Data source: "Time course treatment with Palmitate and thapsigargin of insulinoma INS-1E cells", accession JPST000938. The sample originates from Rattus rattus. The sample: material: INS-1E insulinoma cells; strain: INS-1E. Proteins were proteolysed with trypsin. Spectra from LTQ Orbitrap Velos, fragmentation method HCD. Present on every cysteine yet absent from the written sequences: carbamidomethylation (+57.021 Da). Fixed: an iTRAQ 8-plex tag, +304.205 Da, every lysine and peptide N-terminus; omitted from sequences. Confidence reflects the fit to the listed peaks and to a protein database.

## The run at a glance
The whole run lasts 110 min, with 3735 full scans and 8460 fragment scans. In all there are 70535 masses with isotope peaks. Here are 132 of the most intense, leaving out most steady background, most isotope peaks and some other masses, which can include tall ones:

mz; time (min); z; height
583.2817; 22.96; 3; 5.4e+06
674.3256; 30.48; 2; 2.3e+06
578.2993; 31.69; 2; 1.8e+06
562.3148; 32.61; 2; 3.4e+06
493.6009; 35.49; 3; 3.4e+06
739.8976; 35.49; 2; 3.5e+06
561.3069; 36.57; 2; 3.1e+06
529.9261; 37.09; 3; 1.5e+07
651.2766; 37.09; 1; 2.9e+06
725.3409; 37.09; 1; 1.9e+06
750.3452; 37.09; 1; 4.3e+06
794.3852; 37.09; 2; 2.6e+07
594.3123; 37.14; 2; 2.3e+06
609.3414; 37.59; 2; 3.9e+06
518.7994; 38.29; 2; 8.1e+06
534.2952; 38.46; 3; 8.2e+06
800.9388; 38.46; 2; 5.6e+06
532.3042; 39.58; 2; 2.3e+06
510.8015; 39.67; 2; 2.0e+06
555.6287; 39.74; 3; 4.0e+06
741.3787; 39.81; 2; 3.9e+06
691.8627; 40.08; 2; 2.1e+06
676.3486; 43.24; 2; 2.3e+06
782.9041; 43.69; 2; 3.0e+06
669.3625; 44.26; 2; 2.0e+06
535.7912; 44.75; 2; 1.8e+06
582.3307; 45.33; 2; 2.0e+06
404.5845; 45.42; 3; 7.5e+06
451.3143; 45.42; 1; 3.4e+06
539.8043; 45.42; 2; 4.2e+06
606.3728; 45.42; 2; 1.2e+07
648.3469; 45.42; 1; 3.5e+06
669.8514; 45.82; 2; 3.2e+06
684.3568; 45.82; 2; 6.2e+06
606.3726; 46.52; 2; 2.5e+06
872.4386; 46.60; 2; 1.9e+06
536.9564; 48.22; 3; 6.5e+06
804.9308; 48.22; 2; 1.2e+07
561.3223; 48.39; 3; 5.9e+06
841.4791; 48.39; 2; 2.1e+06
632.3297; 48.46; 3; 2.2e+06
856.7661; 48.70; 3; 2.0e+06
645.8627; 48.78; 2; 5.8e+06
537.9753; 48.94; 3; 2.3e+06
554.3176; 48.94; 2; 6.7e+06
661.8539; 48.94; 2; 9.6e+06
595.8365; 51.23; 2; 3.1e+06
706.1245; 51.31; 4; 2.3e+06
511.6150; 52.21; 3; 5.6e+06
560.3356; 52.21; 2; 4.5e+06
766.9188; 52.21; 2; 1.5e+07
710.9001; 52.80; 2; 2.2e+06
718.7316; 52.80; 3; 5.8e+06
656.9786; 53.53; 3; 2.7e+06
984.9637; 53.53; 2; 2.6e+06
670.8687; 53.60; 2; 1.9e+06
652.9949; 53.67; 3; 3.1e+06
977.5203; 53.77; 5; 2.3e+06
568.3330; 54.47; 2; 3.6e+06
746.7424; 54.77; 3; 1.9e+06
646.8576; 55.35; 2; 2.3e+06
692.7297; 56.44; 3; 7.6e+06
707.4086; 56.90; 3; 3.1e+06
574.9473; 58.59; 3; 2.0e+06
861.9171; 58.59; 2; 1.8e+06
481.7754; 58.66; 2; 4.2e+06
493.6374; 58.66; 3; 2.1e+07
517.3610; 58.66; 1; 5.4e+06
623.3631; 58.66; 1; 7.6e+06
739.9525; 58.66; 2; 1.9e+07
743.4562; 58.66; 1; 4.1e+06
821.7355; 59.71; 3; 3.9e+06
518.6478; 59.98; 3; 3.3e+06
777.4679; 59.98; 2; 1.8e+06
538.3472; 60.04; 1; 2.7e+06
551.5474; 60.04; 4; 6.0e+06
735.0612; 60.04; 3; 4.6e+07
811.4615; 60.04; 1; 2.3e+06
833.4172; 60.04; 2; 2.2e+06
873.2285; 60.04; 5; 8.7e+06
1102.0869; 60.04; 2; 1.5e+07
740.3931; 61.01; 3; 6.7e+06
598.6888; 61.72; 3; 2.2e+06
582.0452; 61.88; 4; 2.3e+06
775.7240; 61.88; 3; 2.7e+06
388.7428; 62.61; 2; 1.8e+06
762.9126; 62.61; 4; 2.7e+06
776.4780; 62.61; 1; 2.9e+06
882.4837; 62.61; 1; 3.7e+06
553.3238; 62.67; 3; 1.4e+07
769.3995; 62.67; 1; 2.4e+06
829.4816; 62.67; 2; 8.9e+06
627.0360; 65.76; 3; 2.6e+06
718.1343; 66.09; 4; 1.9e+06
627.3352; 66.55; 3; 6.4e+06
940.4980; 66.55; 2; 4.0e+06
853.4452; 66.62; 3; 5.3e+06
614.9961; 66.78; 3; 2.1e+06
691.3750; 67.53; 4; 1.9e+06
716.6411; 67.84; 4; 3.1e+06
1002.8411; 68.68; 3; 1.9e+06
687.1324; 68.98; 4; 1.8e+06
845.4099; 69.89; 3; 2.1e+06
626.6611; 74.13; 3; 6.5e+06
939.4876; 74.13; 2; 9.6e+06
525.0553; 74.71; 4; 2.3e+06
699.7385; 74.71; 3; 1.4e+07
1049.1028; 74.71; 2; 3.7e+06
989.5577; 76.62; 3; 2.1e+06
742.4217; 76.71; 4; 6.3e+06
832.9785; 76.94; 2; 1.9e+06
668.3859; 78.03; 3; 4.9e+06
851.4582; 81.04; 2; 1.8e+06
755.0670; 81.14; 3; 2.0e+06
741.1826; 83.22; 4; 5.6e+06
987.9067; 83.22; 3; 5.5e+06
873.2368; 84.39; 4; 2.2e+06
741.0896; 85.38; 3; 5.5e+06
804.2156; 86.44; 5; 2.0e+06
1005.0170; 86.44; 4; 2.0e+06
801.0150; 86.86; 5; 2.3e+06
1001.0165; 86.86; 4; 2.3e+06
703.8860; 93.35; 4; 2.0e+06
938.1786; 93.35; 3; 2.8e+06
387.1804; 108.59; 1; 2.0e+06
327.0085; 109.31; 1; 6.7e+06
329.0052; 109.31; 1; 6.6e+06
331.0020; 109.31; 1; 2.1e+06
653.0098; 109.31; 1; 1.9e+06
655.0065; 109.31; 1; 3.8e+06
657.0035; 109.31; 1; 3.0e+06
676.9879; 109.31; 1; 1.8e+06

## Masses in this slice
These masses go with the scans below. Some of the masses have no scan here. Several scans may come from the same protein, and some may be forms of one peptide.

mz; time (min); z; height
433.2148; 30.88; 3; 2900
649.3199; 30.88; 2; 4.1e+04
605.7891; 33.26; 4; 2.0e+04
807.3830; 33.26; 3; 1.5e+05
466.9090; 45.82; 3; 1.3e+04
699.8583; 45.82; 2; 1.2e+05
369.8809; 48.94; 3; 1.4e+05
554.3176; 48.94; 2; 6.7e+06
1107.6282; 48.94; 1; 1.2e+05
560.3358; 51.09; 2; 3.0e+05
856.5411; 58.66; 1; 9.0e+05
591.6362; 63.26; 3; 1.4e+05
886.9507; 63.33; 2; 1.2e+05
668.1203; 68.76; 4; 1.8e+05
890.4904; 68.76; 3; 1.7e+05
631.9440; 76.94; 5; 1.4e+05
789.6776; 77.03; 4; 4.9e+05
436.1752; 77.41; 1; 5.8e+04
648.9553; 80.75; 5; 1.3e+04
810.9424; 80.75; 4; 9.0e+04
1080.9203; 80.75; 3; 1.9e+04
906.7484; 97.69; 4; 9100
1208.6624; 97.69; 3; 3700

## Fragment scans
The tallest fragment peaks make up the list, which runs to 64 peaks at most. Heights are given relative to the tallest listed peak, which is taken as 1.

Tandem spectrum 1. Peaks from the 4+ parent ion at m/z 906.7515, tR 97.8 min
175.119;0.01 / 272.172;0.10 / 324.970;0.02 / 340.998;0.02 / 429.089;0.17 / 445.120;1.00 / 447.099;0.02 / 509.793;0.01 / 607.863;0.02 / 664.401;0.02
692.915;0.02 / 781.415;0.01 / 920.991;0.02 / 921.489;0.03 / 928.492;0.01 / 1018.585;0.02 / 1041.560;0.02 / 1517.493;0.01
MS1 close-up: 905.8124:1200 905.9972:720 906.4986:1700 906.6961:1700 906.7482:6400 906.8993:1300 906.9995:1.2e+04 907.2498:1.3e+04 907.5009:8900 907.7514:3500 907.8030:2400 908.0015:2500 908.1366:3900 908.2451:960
Candidate peptides: {"TRAGTQVPVLGPEDDLAGIFLQIFPLSPDPR": "90%"}
Source protein: Integrator complex subunit 1 (Ints1, F1M8D7, Rattus norvegicus)
Annotated peaks:
175.119;0.01 [y1] / 272.172;0.10 [y2] / 324.970;0.02 [?] / 340.998;0.02 [?] / 429.089;0.17 [?] / 445.120;1.00 [?] / 447.099;0.02 [?] / 509.793;0.01 [b7²⁺] / 607.863;0.02 [b9²⁺] / 664.401;0.02 [b10²⁺]
692.915;0.02 [b11²⁺] / 781.415;0.01 [y7] / 920.991;0.02 [b15²⁺] / 921.489;0.03 [b15²⁺ iso1] / 928.492;0.01 [y8] / 1018.585;0.02 [b7] / 1041.560;0.02 [y9] / 1517.493;0.01 [?]

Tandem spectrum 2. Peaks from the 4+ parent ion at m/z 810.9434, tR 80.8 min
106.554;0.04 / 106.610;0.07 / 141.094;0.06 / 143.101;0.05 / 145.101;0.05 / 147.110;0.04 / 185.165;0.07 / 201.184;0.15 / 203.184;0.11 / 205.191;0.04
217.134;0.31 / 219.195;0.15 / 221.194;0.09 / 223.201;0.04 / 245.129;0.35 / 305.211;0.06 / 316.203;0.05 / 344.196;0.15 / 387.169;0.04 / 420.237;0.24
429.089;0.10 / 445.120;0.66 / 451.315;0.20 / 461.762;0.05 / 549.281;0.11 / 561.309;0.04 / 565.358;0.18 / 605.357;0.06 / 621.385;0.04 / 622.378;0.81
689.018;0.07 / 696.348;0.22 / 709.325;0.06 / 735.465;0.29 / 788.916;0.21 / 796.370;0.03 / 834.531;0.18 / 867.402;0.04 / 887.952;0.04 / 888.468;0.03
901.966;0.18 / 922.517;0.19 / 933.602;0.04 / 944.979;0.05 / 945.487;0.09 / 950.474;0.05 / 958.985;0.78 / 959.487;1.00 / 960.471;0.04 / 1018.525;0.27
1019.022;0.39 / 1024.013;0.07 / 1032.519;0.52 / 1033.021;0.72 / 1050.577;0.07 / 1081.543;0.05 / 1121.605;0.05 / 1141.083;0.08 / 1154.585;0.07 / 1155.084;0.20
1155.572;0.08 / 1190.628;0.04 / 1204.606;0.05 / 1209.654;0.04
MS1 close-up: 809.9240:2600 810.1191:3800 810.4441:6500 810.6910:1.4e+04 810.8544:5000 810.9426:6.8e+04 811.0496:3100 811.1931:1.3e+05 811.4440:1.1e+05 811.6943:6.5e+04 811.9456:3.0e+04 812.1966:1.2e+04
Candidate peptides: {"DEFLIQASPRDPENFPFVVLGNK": "99%"}
Source protein: Ras-related protein Rab-7a (Rab7a, P09527, Rattus norvegicus)
Annotated peaks:
106.554;0.04 [?] / 106.610;0.07 [?] / 141.094;0.06 [?] / 143.101;0.05 [?] / 145.101;0.05 [?] / 147.110;0.04 [?] / 185.165;0.07 [?] / 201.184;0.15 [?] / 203.184;0.11 [?] / 205.191;0.04 [?]
217.134;0.31 [internal-FP-CO] / 219.195;0.15 [?] / 221.194;0.09 [?] / 223.201;0.04 [?] / 245.129;0.35 [internal-FP] / 305.211;0.06 [whole tag] / 316.203;0.05 [?] / 344.196;0.15 [internal-PFV] / 387.169;0.04 [?] / 420.237;0.24 [b1]
429.089;0.10 [?] / 445.120;0.66 [?] / 451.315;0.20 [y1] / 461.762;0.05 [?] / 549.281;0.11 [b2] / 561.309;0.04 [?] / 565.358;0.18 [y2] / 605.357;0.06 [y3-NH3] / 621.385;0.04 [?] / 622.378;0.81 [y3]
689.018;0.07 [?] / 696.348;0.22 [b3] / 709.325;0.06 [internal-PRDPEN] / 735.465;0.29 [y4] / 788.916;0.21 [b11²⁺] / 796.370;0.03 [?] / 834.531;0.18 [y5] / 867.402;0.04 [?] / 887.952;0.04 [?] / 888.468;0.03 [?]
901.966;0.18 [b13²⁺] / 922.517;0.19 [b5] / 933.602;0.04 [y6] / 944.979;0.05 [?] / 945.487;0.09 [?] / 950.474;0.05 [b14-NH3²⁺] / 958.985;0.78 [b14²⁺] / 959.487;1.00 [b14²⁺ iso1] / 960.471;0.04 [?] / 1018.525;0.27 [?]
1019.022;0.39 [?] / 1024.013;0.07 [b15-NH3²⁺] / 1032.519;0.52 [b15²⁺] / 1033.021;0.72 [b15²⁺ iso1] / 1050.577;0.07 [b6] / 1081.543;0.05 [?] / 1121.605;0.05 [b7] / 1141.083;0.08 [?] / 1154.585;0.07 [b17²⁺] / 1155.084;0.20 [b17²⁺ iso1]
1155.572;0.08 [b17²⁺ iso2] / 1190.628;0.04 [b8-H2O] / 1204.606;0.05 [?] / 1209.654;0.04 [?]

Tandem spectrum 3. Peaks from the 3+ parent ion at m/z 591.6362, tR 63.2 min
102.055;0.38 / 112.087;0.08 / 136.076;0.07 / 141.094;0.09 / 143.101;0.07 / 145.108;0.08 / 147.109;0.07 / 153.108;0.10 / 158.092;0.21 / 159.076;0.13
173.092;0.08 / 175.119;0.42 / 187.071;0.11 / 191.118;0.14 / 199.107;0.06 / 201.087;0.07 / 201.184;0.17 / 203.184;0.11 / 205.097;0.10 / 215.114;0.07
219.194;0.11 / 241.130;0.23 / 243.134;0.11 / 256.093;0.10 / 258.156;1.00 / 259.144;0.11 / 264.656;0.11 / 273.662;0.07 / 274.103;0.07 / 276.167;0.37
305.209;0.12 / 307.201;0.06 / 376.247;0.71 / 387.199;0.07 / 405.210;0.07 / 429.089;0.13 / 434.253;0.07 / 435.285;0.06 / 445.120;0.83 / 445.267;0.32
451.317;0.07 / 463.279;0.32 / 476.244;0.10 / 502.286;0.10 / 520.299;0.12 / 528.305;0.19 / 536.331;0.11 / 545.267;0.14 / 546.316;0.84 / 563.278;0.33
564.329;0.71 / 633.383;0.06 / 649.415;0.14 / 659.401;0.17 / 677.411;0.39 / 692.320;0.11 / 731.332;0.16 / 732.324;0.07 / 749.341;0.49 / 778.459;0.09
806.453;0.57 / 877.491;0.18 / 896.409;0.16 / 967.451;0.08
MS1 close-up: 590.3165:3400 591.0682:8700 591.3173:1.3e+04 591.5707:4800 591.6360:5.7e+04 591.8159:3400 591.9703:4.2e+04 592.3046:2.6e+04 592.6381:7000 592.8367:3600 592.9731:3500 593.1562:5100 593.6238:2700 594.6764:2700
Candidate peptides: {"ASTLEAFGESAETR": "99%"}
Source protein: Tubulin-specific chaperone D (Tbcd, A0A8I5ZJB6, Rattus norvegicus)
Annotated peaks:
102.055;0.38 [immonium E] / 112.087;0.08 [immonium R-NH3] / 136.076;0.07 [?] / 141.094;0.09 [?] / 143.101;0.07 [?] / 145.108;0.08 [?] / 147.109;0.07 [?] / 153.108;0.10 [?] / 158.092;0.21 [y1-NH3] / 159.076;0.13 [internal-SA]
173.092;0.08 [internal-EA-CO] / 175.119;0.42 [y1] / 187.071;0.11 [internal-GE] / 191.118;0.14 [?] / 199.107;0.06 [?] / 201.087;0.07 [internal-EA] / 201.184;0.17 [?] / 203.184;0.11 [?] / 205.097;0.10 [internal-FG] / 215.114;0.07 [?]
219.194;0.11 [?] / 241.130;0.23 [?] / 243.134;0.11 [internal-LE] / 256.093;0.10 [internal-GES-H2O] / 258.156;1.00 [y2-H2O] / 259.144;0.11 [y2-NH3] / 264.656;0.11 [?] / 273.662;0.07 [?] / 274.103;0.07 [internal-GES] / 276.167;0.37 [y2]
305.209;0.12 [whole tag] / 307.201;0.06 [?] / 376.247;0.71 [b1] / 387.199;0.07 [y3-H2O] / 405.210;0.07 [y3] / 429.089;0.13 [?] / 434.253;0.07 [?] / 435.285;0.06 [a2] / 445.120;0.83 [?] / 445.267;0.32 [b2-H2O]
451.317;0.07 [?] / 463.279;0.32 [b2] / 476.244;0.10 [y4] / 502.286;0.10 [?] / 520.299;0.12 [?] / 528.305;0.19 [?] / 536.331;0.11 [a3] / 545.267;0.14 [y5-H2O] / 546.316;0.84 [b3-H2O] / 563.278;0.33 [y5]
564.329;0.71 [b3] / 633.383;0.06 [?] / 649.415;0.14 [a4] / 659.401;0.17 [b4-H2O] / 677.411;0.39 [b4] / 692.320;0.11 [y6] / 731.332;0.16 [y7-H2O] / 732.324;0.07 [y7-NH3] / 749.341;0.49 [y7] / 778.459;0.09 [a5]
806.453;0.57 [b5] / 877.491;0.18 [b6] / 896.409;0.16 [y8] / 967.451;0.08 [y9]

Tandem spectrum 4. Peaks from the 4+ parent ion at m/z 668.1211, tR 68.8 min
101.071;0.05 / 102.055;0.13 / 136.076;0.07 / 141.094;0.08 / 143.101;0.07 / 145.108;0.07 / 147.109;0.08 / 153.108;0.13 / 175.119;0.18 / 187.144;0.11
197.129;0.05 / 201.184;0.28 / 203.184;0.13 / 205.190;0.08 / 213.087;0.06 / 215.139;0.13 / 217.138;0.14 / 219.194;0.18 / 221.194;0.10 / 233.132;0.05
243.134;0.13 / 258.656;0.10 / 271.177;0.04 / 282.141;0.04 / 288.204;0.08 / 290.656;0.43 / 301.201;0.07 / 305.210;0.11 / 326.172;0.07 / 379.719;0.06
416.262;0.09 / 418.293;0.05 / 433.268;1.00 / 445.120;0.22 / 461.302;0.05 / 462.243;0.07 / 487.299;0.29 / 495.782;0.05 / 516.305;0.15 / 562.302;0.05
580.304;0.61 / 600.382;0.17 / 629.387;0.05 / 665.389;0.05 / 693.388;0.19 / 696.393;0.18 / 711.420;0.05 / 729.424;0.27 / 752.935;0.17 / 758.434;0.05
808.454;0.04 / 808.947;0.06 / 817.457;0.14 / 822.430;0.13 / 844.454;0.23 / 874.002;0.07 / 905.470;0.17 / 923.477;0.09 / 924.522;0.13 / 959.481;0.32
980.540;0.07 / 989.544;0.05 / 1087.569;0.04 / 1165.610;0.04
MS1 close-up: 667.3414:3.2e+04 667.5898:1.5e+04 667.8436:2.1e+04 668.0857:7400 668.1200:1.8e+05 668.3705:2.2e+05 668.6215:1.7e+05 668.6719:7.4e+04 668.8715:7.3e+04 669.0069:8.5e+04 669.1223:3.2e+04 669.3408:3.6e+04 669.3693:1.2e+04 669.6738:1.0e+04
Candidate peptides: {"QM(+15.99)LETLELKDDEIAQLR": "99%"}
Source protein: Golgin subfamily A member 4 (Golga4, Q5U4E6, Rattus norvegicus)
Annotated peaks:
101.071;0.05 [immonium Q] / 102.055;0.13 [immonium E] / 136.076;0.07 [?] / 141.094;0.08 [?] / 143.101;0.07 [?] / 145.108;0.07 [?] / 147.109;0.08 [?] / 153.108;0.13 [?] / 175.119;0.18 [y1] / 187.144;0.11 [internal-TL-CO]
197.129;0.05 [internal-TL-H2O] / 201.184;0.28 [?] / 203.184;0.13 [?] / 205.190;0.08 [?] / 213.087;0.06 [?] / 215.139;0.13 [internal-TL] / 217.138;0.14 [?] / 219.194;0.18 [?] / 221.194;0.10 [?] / 233.132;0.05 [?]
243.134;0.13 [internal-LE] / 258.656;0.10 [?] / 271.177;0.04 [y2-NH3] / 282.141;0.04 [?] / 288.204;0.08 [y2] / 290.656;0.43 [?] / 301.201;0.07 [?] / 305.210;0.11 [whole tag] / 326.172;0.07 [?] / 379.719;0.06 [?]
416.262;0.09 [y3] / 418.293;0.05 [?] / 433.268;1.00 [b1] / 445.120;0.22 [?] / 461.302;0.05 [?] / 462.243;0.07 [?] / 487.299;0.29 [y4] / 495.782;0.05 [?] / 516.305;0.15 [b2-CH4SO] / 562.302;0.05 [b2-H2O]
580.304;0.61 [b2] / 600.382;0.17 [y5] / 629.387;0.05 [b3-CH4SO] / 665.389;0.05 [a3] / 693.388;0.19 [b3] / 696.393;0.18 [y9²⁺] / 711.420;0.05 [y6-H2O] / 729.424;0.27 [y6] / 752.935;0.17 [y10²⁺] / 758.434;0.05 [b4-CH4SO]
808.454;0.04 [y11-H2O²⁺] / 808.947;0.06 [y11-NH3²⁺] / 817.457;0.14 [y11²⁺] / 822.430;0.13 [b4] / 844.454;0.23 [y7] / 874.002;0.07 [y12²⁺] / 905.470;0.17 [b5-H2O] / 923.477;0.09 [b5] / 924.522;0.13 [y13²⁺] / 959.481;0.32 [y8]
980.540;0.07 [y14-NH3²⁺] / 989.544;0.05 [?] / 1087.569;0.04 [?] / 1165.610;0.04 [b7]

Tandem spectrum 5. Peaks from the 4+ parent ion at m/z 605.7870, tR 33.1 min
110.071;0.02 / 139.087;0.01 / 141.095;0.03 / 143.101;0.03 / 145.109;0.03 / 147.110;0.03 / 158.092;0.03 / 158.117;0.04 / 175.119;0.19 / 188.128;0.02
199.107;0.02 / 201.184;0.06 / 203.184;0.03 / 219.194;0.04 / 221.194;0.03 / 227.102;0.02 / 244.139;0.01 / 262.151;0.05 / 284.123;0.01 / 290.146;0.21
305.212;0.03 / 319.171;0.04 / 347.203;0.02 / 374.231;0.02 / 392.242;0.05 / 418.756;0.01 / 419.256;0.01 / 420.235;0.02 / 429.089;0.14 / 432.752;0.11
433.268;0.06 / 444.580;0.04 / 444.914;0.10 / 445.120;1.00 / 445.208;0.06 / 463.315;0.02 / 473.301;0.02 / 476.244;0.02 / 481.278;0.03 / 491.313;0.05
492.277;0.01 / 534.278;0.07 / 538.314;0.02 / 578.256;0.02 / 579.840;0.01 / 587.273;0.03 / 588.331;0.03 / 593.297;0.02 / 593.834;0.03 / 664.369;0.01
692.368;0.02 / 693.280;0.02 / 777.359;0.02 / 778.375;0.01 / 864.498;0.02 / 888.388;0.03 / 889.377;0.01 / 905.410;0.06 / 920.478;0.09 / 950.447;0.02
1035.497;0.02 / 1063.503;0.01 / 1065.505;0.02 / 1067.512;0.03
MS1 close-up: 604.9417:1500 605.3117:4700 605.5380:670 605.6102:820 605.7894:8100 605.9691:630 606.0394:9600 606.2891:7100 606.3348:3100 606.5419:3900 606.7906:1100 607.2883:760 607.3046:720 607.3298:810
Candidate peptides: {"RFQQPPQPEGEEDGSDGSR": "99%"}
Source protein: tRNA (cytosine(34)-C(5))-methyltransferase (Nsun2, D4A3S8, Rattus norvegicus)
Annotated peaks:
110.071;0.02 [?] / 139.087;0.01 [?] / 141.095;0.03 [?] / 143.101;0.03 [?] / 145.109;0.03 [?] / 147.110;0.03 [?] / 158.092;0.03 [y1-NH3] / 158.117;0.04 [?] / 175.119;0.19 [y1] / 188.128;0.02 [?]
199.107;0.02 [?] / 201.184;0.06 [?] / 203.184;0.03 [?] / 219.194;0.04 [?] / 221.194;0.03 [?] / 227.102;0.02 [?] / 244.139;0.01 [y2-H2O] / 262.151;0.05 [y2] / 284.123;0.01 [?] / 290.146;0.21 [?]
305.212;0.03 [whole tag] / 319.171;0.04 [y3] / 347.203;0.02 [?] / 374.231;0.02 [?] / 392.242;0.05 [?] / 418.756;0.01 [?] / 419.256;0.01 [?] / 420.235;0.02 [?] / 429.089;0.14 [?] / 432.752;0.11 [b4²⁺]
433.268;0.06 [?] / 444.580;0.04 [?] / 444.914;0.10 [?] / 445.120;1.00 [?] / 445.208;0.06 [?] / 463.315;0.02 [?] / 473.301;0.02 [?] / 476.244;0.02 [?] / 481.278;0.03 [b5²⁺] / 491.313;0.05 [?]
492.277;0.01 [?] / 534.278;0.07 [?] / 538.314;0.02 [?] / 578.256;0.02 [y6] / 579.840;0.01 [?] / 587.273;0.03 [?] / 588.331;0.03 [?] / 593.297;0.02 [?] / 593.834;0.03 [b7²⁺] / 664.369;0.01 [?]
692.368;0.02 [?] / 693.280;0.02 [y7] / 777.359;0.02 [?] / 778.375;0.01 [?] / 864.498;0.02 [b4] / 888.388;0.03 [?] / 889.377;0.01 [?] / 905.410;0.06 [?] / 920.478;0.09 [?] / 950.447;0.02 [b14²⁺]
1035.497;0.02 [?] / 1063.503;0.01 [?] / 1065.505;0.02 [?] / 1067.512;0.03 [?]

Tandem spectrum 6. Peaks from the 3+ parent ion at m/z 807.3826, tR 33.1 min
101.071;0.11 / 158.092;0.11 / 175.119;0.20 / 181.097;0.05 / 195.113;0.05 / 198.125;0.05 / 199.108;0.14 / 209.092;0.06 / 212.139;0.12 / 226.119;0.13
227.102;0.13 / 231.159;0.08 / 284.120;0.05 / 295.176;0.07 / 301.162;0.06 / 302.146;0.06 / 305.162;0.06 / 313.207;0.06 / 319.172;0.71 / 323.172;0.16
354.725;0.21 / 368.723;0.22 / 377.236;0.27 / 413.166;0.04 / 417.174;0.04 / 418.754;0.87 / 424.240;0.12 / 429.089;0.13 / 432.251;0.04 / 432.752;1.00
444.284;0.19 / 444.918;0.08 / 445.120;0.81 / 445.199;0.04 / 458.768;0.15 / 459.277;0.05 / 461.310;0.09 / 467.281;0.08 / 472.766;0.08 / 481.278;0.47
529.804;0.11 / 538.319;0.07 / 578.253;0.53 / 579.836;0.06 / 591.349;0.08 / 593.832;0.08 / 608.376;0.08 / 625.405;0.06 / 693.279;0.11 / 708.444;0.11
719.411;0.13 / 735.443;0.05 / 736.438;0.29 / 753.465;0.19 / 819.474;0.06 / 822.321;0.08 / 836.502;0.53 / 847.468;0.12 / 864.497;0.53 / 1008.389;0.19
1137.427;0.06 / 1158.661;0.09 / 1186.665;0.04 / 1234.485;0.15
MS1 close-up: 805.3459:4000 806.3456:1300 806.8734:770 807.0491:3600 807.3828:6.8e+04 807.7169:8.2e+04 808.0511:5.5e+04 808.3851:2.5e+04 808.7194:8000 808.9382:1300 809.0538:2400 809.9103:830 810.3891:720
Same neutral mass as scan 5, in a different charge state and at about the same time. Shared peaks include scan 5's b4, b4²⁺, b5²⁺, b7²⁺, y1, y3, y6 and y7.
Candidate peptides: {"RFQQPPQPEGEEDGSDGSR": "99%"}
Source protein: tRNA (cytosine(34)-C(5))-methyltransferase (Nsun2, D4A3S8, Rattus norvegicus)
Annotated peaks:
101.071;0.11 [immonium Q] / 158.092;0.11 [y1-NH3] / 175.119;0.20 [y1] / 181.097;0.05 [?] / 195.113;0.05 [internal-PP] / 198.125;0.05 [internal-QP-CO] / 199.108;0.14 [internal-PE-CO] / 209.092;0.06 [y4-NH3²⁺] / 212.139;0.12 [?] / 226.119;0.13 [internal-QP]
227.102;0.13 [internal-PE] / 231.159;0.08 [b1²⁺] / 284.120;0.05 [internal-PEG] / 295.176;0.07 [?] / 301.162;0.06 [y3-H2O] / 302.146;0.06 [y3-NH3] / 305.162;0.06 [?] / 313.207;0.06 [?] / 319.172;0.71 [y3] / 323.172;0.16 [internal-QPP]
354.725;0.21 [?] / 368.723;0.22 [b3²⁺] / 377.236;0.27 [?] / 413.166;0.04 [internal-PEGE] / 417.174;0.04 [y4-NH3] / 418.754;0.87 [?] / 424.240;0.12 [b4-NH3²⁺] / 429.089;0.13 [?] / 432.251;0.04 [?] / 432.752;1.00 [b4²⁺]
444.284;0.19 [?] / 444.918;0.08 [?] / 445.120;0.81 [?] / 445.199;0.04 [?] / 458.768;0.15 [?] / 459.277;0.05 [?] / 461.310;0.09 [b1] / 467.281;0.08 [?] / 472.766;0.08 [b5-NH3²⁺] / 481.278;0.47 [b5²⁺]
529.804;0.11 [b6²⁺] / 538.319;0.07 [?] / 578.253;0.53 [y6] / 579.836;0.06 [?] / 591.349;0.08 [b2-NH3] / 593.832;0.08 [b7²⁺] / 608.376;0.08 [b2] / 625.405;0.06 [?] / 693.279;0.11 [y7] / 708.444;0.11 [a3]
719.411;0.13 [b3-NH3] / 735.443;0.05 [?] / 736.438;0.29 [b3] / 753.465;0.19 [?] / 819.474;0.06 [?] / 822.321;0.08 [y8] / 836.502;0.53 [a4] / 847.468;0.12 [b4-NH3] / 864.497;0.53 [b4] / 1008.389;0.19 [y10]
1137.427;0.06 [y11] / 1158.661;0.09 [a7] / 1186.665;0.04 [b7] / 1234.485;0.15 [y12]

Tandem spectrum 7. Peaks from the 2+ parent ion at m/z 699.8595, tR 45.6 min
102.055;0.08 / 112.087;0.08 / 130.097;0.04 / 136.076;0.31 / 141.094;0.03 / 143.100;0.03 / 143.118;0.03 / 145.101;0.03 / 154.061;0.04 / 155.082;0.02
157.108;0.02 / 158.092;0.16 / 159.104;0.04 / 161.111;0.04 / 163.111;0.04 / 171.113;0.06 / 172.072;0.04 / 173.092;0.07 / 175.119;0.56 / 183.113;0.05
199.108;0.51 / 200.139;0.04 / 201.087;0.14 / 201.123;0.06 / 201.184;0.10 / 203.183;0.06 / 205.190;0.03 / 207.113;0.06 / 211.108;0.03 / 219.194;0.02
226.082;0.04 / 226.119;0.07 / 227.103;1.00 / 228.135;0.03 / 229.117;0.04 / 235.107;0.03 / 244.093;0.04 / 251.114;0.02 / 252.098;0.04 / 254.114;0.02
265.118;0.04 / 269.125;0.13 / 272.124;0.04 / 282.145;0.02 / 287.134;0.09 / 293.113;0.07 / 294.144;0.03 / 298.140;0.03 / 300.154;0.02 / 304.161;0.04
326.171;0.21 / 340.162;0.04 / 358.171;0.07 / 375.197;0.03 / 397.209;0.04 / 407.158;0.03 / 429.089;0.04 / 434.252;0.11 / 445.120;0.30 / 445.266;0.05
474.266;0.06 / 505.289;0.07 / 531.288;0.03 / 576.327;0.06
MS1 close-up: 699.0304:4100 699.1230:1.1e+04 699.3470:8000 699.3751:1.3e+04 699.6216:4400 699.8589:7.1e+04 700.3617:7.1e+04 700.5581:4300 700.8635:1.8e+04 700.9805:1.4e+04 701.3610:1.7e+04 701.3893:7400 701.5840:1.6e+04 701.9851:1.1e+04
Candidate peptides: {"EAAYENLER": "99%"}
Source protein: Melanoma inhibitory activity protein 2 (Mia2, A0A8I5ZSK4, Rattus norvegicus)
Annotated peaks:
102.055;0.08 [immonium E] / 112.087;0.08 [immonium R-NH3] / 130.097;0.04 [?] / 136.076;0.31 [immonium Y] / 141.094;0.03 [?] / 143.100;0.03 [?] / 143.118;0.03 [?] / 145.101;0.03 [?] / 154.061;0.04 [?] / 155.082;0.02 [?]
157.108;0.02 [y1-H2O] / 158.092;0.16 [y1-NH3] / 159.104;0.04 [?] / 161.111;0.04 [?] / 163.111;0.04 [?] / 171.113;0.06 [?] / 172.072;0.04 [?] / 173.092;0.07 [?] / 175.119;0.56 [y1] / 183.113;0.05 [?]
199.108;0.51 [?] / 200.139;0.04 [?] / 201.087;0.14 [?] / 201.123;0.06 [?] / 201.184;0.10 [?] / 203.183;0.06 [?] / 205.190;0.03 [?] / 207.113;0.06 [?] / 211.108;0.03 [?] / 219.194;0.02 [?]
226.082;0.04 [?] / 226.119;0.07 [?] / 227.103;1.00 [?] / 228.135;0.03 [?] / 229.117;0.04 [?] / 235.107;0.03 [?] / 244.093;0.04 [?] / 251.114;0.02 [?] / 252.098;0.04 [?] / 254.114;0.02 [?]
265.118;0.04 [?] / 269.125;0.13 [?] / 272.124;0.04 [?] / 282.145;0.02 [?] / 287.134;0.09 [y2-NH3] / 293.113;0.07 [?] / 294.144;0.03 [?] / 298.140;0.03 [?] / 300.154;0.02 [?] / 304.161;0.04 [y2]
326.171;0.21 [?] / 340.162;0.04 [?] / 358.171;0.07 [?] / 375.197;0.03 [?] / 397.209;0.04 [?] / 407.158;0.03 [internal-YEN] / 429.089;0.04 [?] / 434.252;0.11 [b1] / 445.120;0.30 [?] / 445.266;0.05 [?]
474.266;0.06 [?] / 505.289;0.07 [b2] / 531.288;0.03 [y4] / 576.327;0.06 [b3]

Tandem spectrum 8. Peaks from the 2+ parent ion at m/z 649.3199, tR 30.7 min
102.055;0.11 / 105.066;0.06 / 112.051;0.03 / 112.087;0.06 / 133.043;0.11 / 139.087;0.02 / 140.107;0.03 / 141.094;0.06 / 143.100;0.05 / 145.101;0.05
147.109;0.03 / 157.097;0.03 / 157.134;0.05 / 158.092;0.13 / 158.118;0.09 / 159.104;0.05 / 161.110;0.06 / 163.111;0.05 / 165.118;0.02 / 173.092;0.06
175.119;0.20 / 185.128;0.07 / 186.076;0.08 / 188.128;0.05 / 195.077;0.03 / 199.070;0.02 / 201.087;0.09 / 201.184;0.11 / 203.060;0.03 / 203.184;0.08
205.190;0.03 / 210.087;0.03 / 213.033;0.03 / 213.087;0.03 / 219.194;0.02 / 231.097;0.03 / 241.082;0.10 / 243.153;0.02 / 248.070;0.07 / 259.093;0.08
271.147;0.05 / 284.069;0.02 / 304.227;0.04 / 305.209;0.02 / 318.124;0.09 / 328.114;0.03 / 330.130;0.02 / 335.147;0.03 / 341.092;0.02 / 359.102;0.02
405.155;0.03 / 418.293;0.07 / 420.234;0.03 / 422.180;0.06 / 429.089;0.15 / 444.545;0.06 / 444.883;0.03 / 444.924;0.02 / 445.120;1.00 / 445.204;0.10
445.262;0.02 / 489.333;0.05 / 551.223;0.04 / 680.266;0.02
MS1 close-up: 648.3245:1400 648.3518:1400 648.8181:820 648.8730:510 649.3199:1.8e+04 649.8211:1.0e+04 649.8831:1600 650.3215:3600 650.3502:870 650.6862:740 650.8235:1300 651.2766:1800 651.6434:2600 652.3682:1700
Candidate peptides: {"LAEEESCR": "99%"}
Source protein: Golgi apparatus protein 1 (Glg1, Q62638, Rattus norvegicus)
Annotated peaks:
102.055;0.11 [immonium E] / 105.066;0.06 [?] / 112.051;0.03 [?] / 112.087;0.06 [immonium R-NH3] / 133.043;0.11 [immonium C(cam)] / 139.087;0.02 [?] / 140.107;0.03 [?] / 141.094;0.06 [?] / 143.100;0.05 [?] / 145.101;0.05 [?]
147.109;0.03 [?] / 157.097;0.03 [?] / 157.134;0.05 [?] / 158.092;0.13 [y1-NH3] / 158.118;0.09 [?] / 159.104;0.05 [?] / 161.110;0.06 [?] / 163.111;0.05 [?] / 165.118;0.02 [?] / 173.092;0.06 [?]
175.119;0.20 [y1] / 185.128;0.07 [?] / 186.076;0.08 [?] / 188.128;0.05 [?] / 195.077;0.03 [?] / 199.070;0.02 [?] / 201.087;0.09 [?] / 201.184;0.11 [?] / 203.060;0.03 [?] / 203.184;0.08 [?]
205.190;0.03 [?] / 210.087;0.03 [?] / 213.033;0.03 [?] / 213.087;0.03 [?] / 219.194;0.02 [?] / 231.097;0.03 [?] / 241.082;0.10 [?] / 243.153;0.02 [?] / 248.070;0.07 [?] / 259.093;0.08 [?]
271.147;0.05 [?] / 284.069;0.02 [?] / 304.227;0.04 [?] / 305.209;0.02 [whole tag] / 318.124;0.09 [y2-NH3] / 328.114;0.03 [?] / 330.130;0.02 [?] / 335.147;0.03 [y2] / 341.092;0.02 [?] / 359.102;0.02 [?]
405.155;0.03 [y6²⁺] / 418.293;0.07 [b1] / 420.234;0.03 [?] / 422.180;0.06 [y3] / 429.089;0.15 [?] / 444.545;0.06 [?] / 444.883;0.03 [?] / 444.924;0.02 [?] / 445.120;1.00 [?] / 445.204;0.10 [?]
445.262;0.02 [?] / 489.333;0.05 [b2] / 551.223;0.04 [y4] / 680.266;0.02 [y5]

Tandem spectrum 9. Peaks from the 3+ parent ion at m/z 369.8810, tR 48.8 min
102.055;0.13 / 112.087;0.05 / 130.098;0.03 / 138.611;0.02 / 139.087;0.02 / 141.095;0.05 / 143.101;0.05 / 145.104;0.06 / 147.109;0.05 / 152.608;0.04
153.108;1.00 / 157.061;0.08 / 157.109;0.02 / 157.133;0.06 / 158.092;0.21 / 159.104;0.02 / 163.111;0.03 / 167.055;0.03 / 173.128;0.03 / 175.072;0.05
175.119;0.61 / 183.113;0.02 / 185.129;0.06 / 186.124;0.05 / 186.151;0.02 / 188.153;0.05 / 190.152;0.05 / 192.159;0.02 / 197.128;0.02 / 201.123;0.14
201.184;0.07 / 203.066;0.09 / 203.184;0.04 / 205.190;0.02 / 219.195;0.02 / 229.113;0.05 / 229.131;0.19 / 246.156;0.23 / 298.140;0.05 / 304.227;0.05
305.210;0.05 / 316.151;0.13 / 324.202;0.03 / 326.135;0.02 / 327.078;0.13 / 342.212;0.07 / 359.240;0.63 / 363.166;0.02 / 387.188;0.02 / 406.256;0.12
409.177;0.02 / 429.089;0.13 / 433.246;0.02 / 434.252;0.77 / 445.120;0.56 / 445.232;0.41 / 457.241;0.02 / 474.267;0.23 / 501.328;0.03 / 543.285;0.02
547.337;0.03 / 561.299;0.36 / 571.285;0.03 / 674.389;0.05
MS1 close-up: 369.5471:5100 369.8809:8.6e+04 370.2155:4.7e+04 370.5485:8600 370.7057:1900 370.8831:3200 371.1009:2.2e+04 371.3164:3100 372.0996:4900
Candidate peptides: {"ELSDLAR": "99%"}
Source protein: Ubiquitin-conjugating enzyme E2 D3 (Ube2d3, P61078, Rattus norvegicus)
Annotated peaks:
102.055;0.13 [immonium E] / 112.087;0.05 [immonium R-NH3] / 130.098;0.03 [?] / 138.611;0.02 [?] / 139.087;0.02 [?] / 141.095;0.05 [?] / 143.101;0.05 [?] / 145.104;0.06 [?] / 147.109;0.05 [?] / 152.608;0.04 [?]
153.108;1.00 [?] / 157.061;0.08 [?] / 157.109;0.02 [y1-H2O] / 157.133;0.06 [internal-LA-CO] / 158.092;0.21 [y1-NH3] / 159.104;0.02 [?] / 163.111;0.03 [?] / 167.055;0.03 [?] / 173.128;0.03 [internal-LS-CO] / 175.072;0.05 [internal-SD-CO]
175.119;0.61 [y1] / 183.113;0.02 [internal-LS-H2O] / 185.129;0.06 [internal-LA] / 186.124;0.05 [?] / 186.151;0.02 [?] / 188.153;0.05 [?] / 190.152;0.05 [?] / 192.159;0.02 [?] / 197.128;0.02 [?] / 201.123;0.14 [internal-LS]
201.184;0.07 [?] / 203.066;0.09 [internal-SD] / 203.184;0.04 [?] / 205.190;0.02 [?] / 219.195;0.02 [?] / 229.113;0.05 [?] / 229.131;0.19 [y2-NH3] / 246.156;0.23 [y2] / 298.140;0.05 [internal-LSD-H2O] / 304.227;0.05 [?]
305.210;0.05 [whole tag] / 316.151;0.13 [internal-LSD] / 324.202;0.03 [?] / 326.135;0.02 [?] / 327.078;0.13 [?] / 342.212;0.07 [y3-NH3] / 359.240;0.63 [y3] / 363.166;0.02 [?] / 387.188;0.02 [internal-SDLA] / 406.256;0.12 [a1]
409.177;0.02 [?] / 429.089;0.13 [?] / 433.246;0.02 [?] / 434.252;0.77 [b1] / 445.120;0.56 [?] / 445.232;0.41 [?] / 457.241;0.02 [y4-NH3] / 474.267;0.23 [y4] / 501.328;0.03 [?] / 543.285;0.02 [y5-H2O]
547.337;0.03 [b2] / 561.299;0.36 [y5] / 571.285;0.03 [?] / 674.389;0.05 [y6]

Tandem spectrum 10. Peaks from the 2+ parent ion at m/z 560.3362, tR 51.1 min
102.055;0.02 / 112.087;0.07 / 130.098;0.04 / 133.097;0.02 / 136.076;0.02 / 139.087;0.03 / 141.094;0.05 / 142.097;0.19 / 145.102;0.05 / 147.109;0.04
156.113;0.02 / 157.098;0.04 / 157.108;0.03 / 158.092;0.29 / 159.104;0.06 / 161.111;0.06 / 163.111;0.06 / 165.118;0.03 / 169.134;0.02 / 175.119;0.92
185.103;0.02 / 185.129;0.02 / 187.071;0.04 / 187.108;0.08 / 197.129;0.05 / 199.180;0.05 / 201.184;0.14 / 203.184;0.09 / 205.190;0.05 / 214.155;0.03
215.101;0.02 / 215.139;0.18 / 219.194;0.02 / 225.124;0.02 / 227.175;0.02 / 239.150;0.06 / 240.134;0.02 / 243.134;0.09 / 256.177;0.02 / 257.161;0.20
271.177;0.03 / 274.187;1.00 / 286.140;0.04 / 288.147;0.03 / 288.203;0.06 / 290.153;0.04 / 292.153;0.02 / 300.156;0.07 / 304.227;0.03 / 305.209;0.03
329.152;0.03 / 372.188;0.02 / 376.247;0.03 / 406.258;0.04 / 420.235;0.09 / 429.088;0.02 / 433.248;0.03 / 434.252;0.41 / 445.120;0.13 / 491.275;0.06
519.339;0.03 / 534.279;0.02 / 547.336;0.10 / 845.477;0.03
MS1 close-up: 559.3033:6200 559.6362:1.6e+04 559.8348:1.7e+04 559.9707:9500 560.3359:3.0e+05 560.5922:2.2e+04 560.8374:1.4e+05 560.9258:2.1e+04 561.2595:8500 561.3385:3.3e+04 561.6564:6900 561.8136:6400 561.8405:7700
Candidate peptides: {"EIIADVR": "65%"}
Source protein: Kinase D-interacting substrate of 220 kDa (Kidins220, Q9EQG6, Rattus norvegicus), if the peptide is right
Annotated peaks:
102.055;0.02 [immonium E] / 112.087;0.07 [immonium R-NH3] / 130.098;0.04 [?] / 133.097;0.02 [?] / 136.076;0.02 [?] / 139.087;0.03 [?] / 141.094;0.05 [?] / 142.097;0.19 [?] / 145.102;0.05 [?] / 147.109;0.04 [?]
156.113;0.02 [?] / 157.098;0.04 [?] / 157.108;0.03 [y1-H2O] / 158.092;0.29 [y1-NH3] / 159.104;0.06 [?] / 161.111;0.06 [?] / 163.111;0.06 [?] / 165.118;0.03 [?] / 169.134;0.02 [?] / 175.119;0.92 [y1]
185.103;0.02 [?] / 185.129;0.02 [internal-IA] / 187.071;0.04 [internal-AD] / 187.108;0.08 [internal-DV-CO] / 197.129;0.05 [?] / 199.180;0.05 [internal-II-CO] / 201.184;0.14 [?] / 203.184;0.09 [?] / 205.190;0.05 [?] / 214.155;0.03 [?]
215.101;0.02 [internal-DV] / 215.139;0.18 [?] / 219.194;0.02 [?] / 225.124;0.02 [?] / 227.175;0.02 [internal-II] / 239.150;0.06 [?] / 240.134;0.02 [?] / 243.134;0.09 [?] / 256.177;0.02 [y2-H2O] / 257.161;0.20 [y2-NH3]
271.177;0.03 [?] / 274.187;1.00 [y2] / 286.140;0.04 [internal-ADV] / 288.147;0.03 [?] / 288.203;0.06 [?] / 290.153;0.04 [?] / 292.153;0.02 [?] / 300.156;0.07 [internal-IAD] / 304.227;0.03 [?] / 305.209;0.03 [whole tag]
329.152;0.03 [?] / 372.188;0.02 [y3-NH3] / 376.247;0.03 [?] / 406.258;0.04 [a1] / 420.235;0.09 [?] / 429.088;0.02 [?] / 433.248;0.03 [?] / 434.252;0.41 [b1] / 445.120;0.13 [?] / 491.275;0.06 [?]
519.339;0.03 [a2] / 534.279;0.02 [?] / 547.336;0.10 [b2] / 845.477;0.03 [?]

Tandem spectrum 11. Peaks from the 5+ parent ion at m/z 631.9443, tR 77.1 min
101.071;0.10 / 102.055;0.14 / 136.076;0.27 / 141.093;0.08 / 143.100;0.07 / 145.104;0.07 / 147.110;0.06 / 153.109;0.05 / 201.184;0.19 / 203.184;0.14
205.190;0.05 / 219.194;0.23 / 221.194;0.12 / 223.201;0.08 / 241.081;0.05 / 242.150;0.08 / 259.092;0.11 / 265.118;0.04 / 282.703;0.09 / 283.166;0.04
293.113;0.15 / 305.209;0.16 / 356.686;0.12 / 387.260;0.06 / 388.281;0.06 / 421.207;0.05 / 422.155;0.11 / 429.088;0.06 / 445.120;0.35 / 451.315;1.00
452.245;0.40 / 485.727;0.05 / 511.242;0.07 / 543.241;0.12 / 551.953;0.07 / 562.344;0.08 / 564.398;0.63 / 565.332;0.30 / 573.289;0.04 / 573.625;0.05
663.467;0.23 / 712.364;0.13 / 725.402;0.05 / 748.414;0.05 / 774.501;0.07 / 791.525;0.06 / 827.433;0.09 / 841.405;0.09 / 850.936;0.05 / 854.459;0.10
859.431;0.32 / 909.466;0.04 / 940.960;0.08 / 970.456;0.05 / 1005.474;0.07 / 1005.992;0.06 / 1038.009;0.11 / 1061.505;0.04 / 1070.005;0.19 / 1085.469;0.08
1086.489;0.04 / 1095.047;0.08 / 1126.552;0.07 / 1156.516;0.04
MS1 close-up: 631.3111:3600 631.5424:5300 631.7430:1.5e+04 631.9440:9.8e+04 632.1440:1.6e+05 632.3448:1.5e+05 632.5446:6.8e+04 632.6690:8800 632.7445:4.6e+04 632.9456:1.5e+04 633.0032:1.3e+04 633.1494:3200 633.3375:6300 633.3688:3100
Candidate peptides: {"M(+15.99)LM(+15.99)EEDAEKYEELLQVIK": "99%"}
Source protein: NADPH-dependent 3-demethoxyubiquinone 3-hydroxylase, mitochondrial (Coq7, Q63619, Rattus norvegicus)
Annotated peaks:
101.071;0.10 [immonium Q] / 102.055;0.14 [immonium E] / 136.076;0.27 [immonium Y] / 141.093;0.08 [?] / 143.100;0.07 [?] / 145.104;0.07 [?] / 147.110;0.06 [?] / 153.109;0.05 [?] / 201.184;0.19 [?] / 203.184;0.14 [?]
205.190;0.05 [?] / 219.194;0.23 [?] / 221.194;0.12 [?] / 223.201;0.08 [?] / 241.081;0.05 [internal-EE-H2O] / 242.150;0.08 [internal-LQ] / 259.092;0.11 [internal-EE] / 265.118;0.04 [internal-YE-CO] / 282.703;0.09 [y2²⁺] / 283.166;0.04 [?]
293.113;0.15 [internal-YE] / 305.209;0.16 [whole tag] / 356.686;0.12 [?] / 387.260;0.06 [?] / 388.281;0.06 [?] / 421.207;0.05 [?] / 422.155;0.11 [internal-YEE] / 429.088;0.06 [?] / 445.120;0.35 [?] / 451.315;1.00 [y1]
452.245;0.40 [b1] / 485.727;0.05 [?] / 511.242;0.07 [?] / 543.241;0.12 [?] / 551.953;0.07 [?] / 562.344;0.08 [internal-EK] / 564.398;0.63 [y2] / 565.332;0.30 [b2] / 573.289;0.04 [?] / 573.625;0.05 [?]
663.467;0.23 [y3] / 712.364;0.13 [b3] / 725.402;0.05 [internal-EKY] / 748.414;0.05 [internal-DAEK] / 774.501;0.07 [y4-NH3] / 791.525;0.06 [y4] / 827.433;0.09 [?] / 841.405;0.09 [b4] / 850.936;0.05 [?] / 854.459;0.10 [internal-EKYE]
859.431;0.32 [b9²⁺] / 909.466;0.04 [?] / 940.960;0.08 [b10²⁺] / 970.456;0.05 [b5] / 1005.474;0.07 [b11²⁺] / 1005.992;0.06 [b11²⁺ iso1] / 1038.009;0.11 [?] / 1061.505;0.04 [b12-NH3²⁺] / 1070.005;0.19 [b12²⁺] / 1085.469;0.08 [b6]
1086.489;0.04 [b6 iso1] / 1095.047;0.08 [?] / 1126.552;0.07 [b13²⁺] / 1156.516;0.04 [b7]

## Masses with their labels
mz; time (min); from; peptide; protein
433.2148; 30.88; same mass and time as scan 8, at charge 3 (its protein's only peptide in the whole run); LAEEESCR; Glg1 (rests on one peptide)
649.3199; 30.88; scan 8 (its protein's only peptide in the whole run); LAEEESCR; Glg1 (rests on one peptide)
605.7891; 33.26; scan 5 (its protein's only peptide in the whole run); RFQQPPQPEGEEDGSDGSR; Nsun2 (rests on one peptide)
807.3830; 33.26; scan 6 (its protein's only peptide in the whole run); RFQQPPQPEGEEDGSDGSR; Nsun2 (rests on one peptide)
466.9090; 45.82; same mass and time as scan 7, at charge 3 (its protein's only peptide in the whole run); EAAYENLER; Mia2 (rests on one peptide)
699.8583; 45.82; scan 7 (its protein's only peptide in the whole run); EAAYENLER; Mia2 (rests on one peptide)
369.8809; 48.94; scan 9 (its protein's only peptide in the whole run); ELSDLAR; Ube2d3 (rests on one peptide)
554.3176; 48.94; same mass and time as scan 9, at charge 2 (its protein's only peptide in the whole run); ELSDLAR; Ube2d3 (rests on one peptide)
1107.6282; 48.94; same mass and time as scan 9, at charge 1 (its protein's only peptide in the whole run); ELSDLAR; Ube2d3 (rests on one peptide)
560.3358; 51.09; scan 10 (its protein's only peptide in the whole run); EIIADVR (uncertain); Kidins220, if the peptide is right (rests on one peptide)
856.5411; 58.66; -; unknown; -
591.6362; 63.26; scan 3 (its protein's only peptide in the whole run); ASTLEAFGESAETR; Tbcd (rests on one peptide)
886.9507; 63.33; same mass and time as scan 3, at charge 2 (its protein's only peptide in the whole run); ASTLEAFGESAETR; Tbcd (rests on one peptide)
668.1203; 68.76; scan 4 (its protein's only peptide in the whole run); QM(+15.99)LETLELKDDEIAQLR; Golga4 (rests on one peptide)
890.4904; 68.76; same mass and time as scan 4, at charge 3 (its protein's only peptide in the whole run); QM(+15.99)LETLELKDDEIAQLR; Golga4 (rests on one peptide)
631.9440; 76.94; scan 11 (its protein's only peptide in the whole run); M(+15.99)LM(+15.99)EEDAEKYEELLQVIK; Coq7 (rests on one peptide)
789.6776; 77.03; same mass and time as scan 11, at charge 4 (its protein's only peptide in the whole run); M(+15.99)LM(+15.99)EEDAEKYEELLQVIK; Coq7 (rests on one peptide)
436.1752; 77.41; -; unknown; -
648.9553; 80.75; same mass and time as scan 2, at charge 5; DEFLIQASPRDPENFPFVVLGNK; Rab7a
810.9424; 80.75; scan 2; DEFLIQASPRDPENFPFVVLGNK; Rab7a
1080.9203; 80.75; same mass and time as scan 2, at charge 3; DEFLIQASPRDPENFPFVVLGNK; Rab7a
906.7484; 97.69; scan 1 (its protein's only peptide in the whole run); TRAGTQVPVLGPEDDLAGIFLQIFPLSPDPR; Ints1 (rests on one peptide)
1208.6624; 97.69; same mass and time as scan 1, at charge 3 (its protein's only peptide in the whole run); TRAGTQVPVLGPEDDLAGIFLQIFPLSPDPR; Ints1 (rests on one peptide)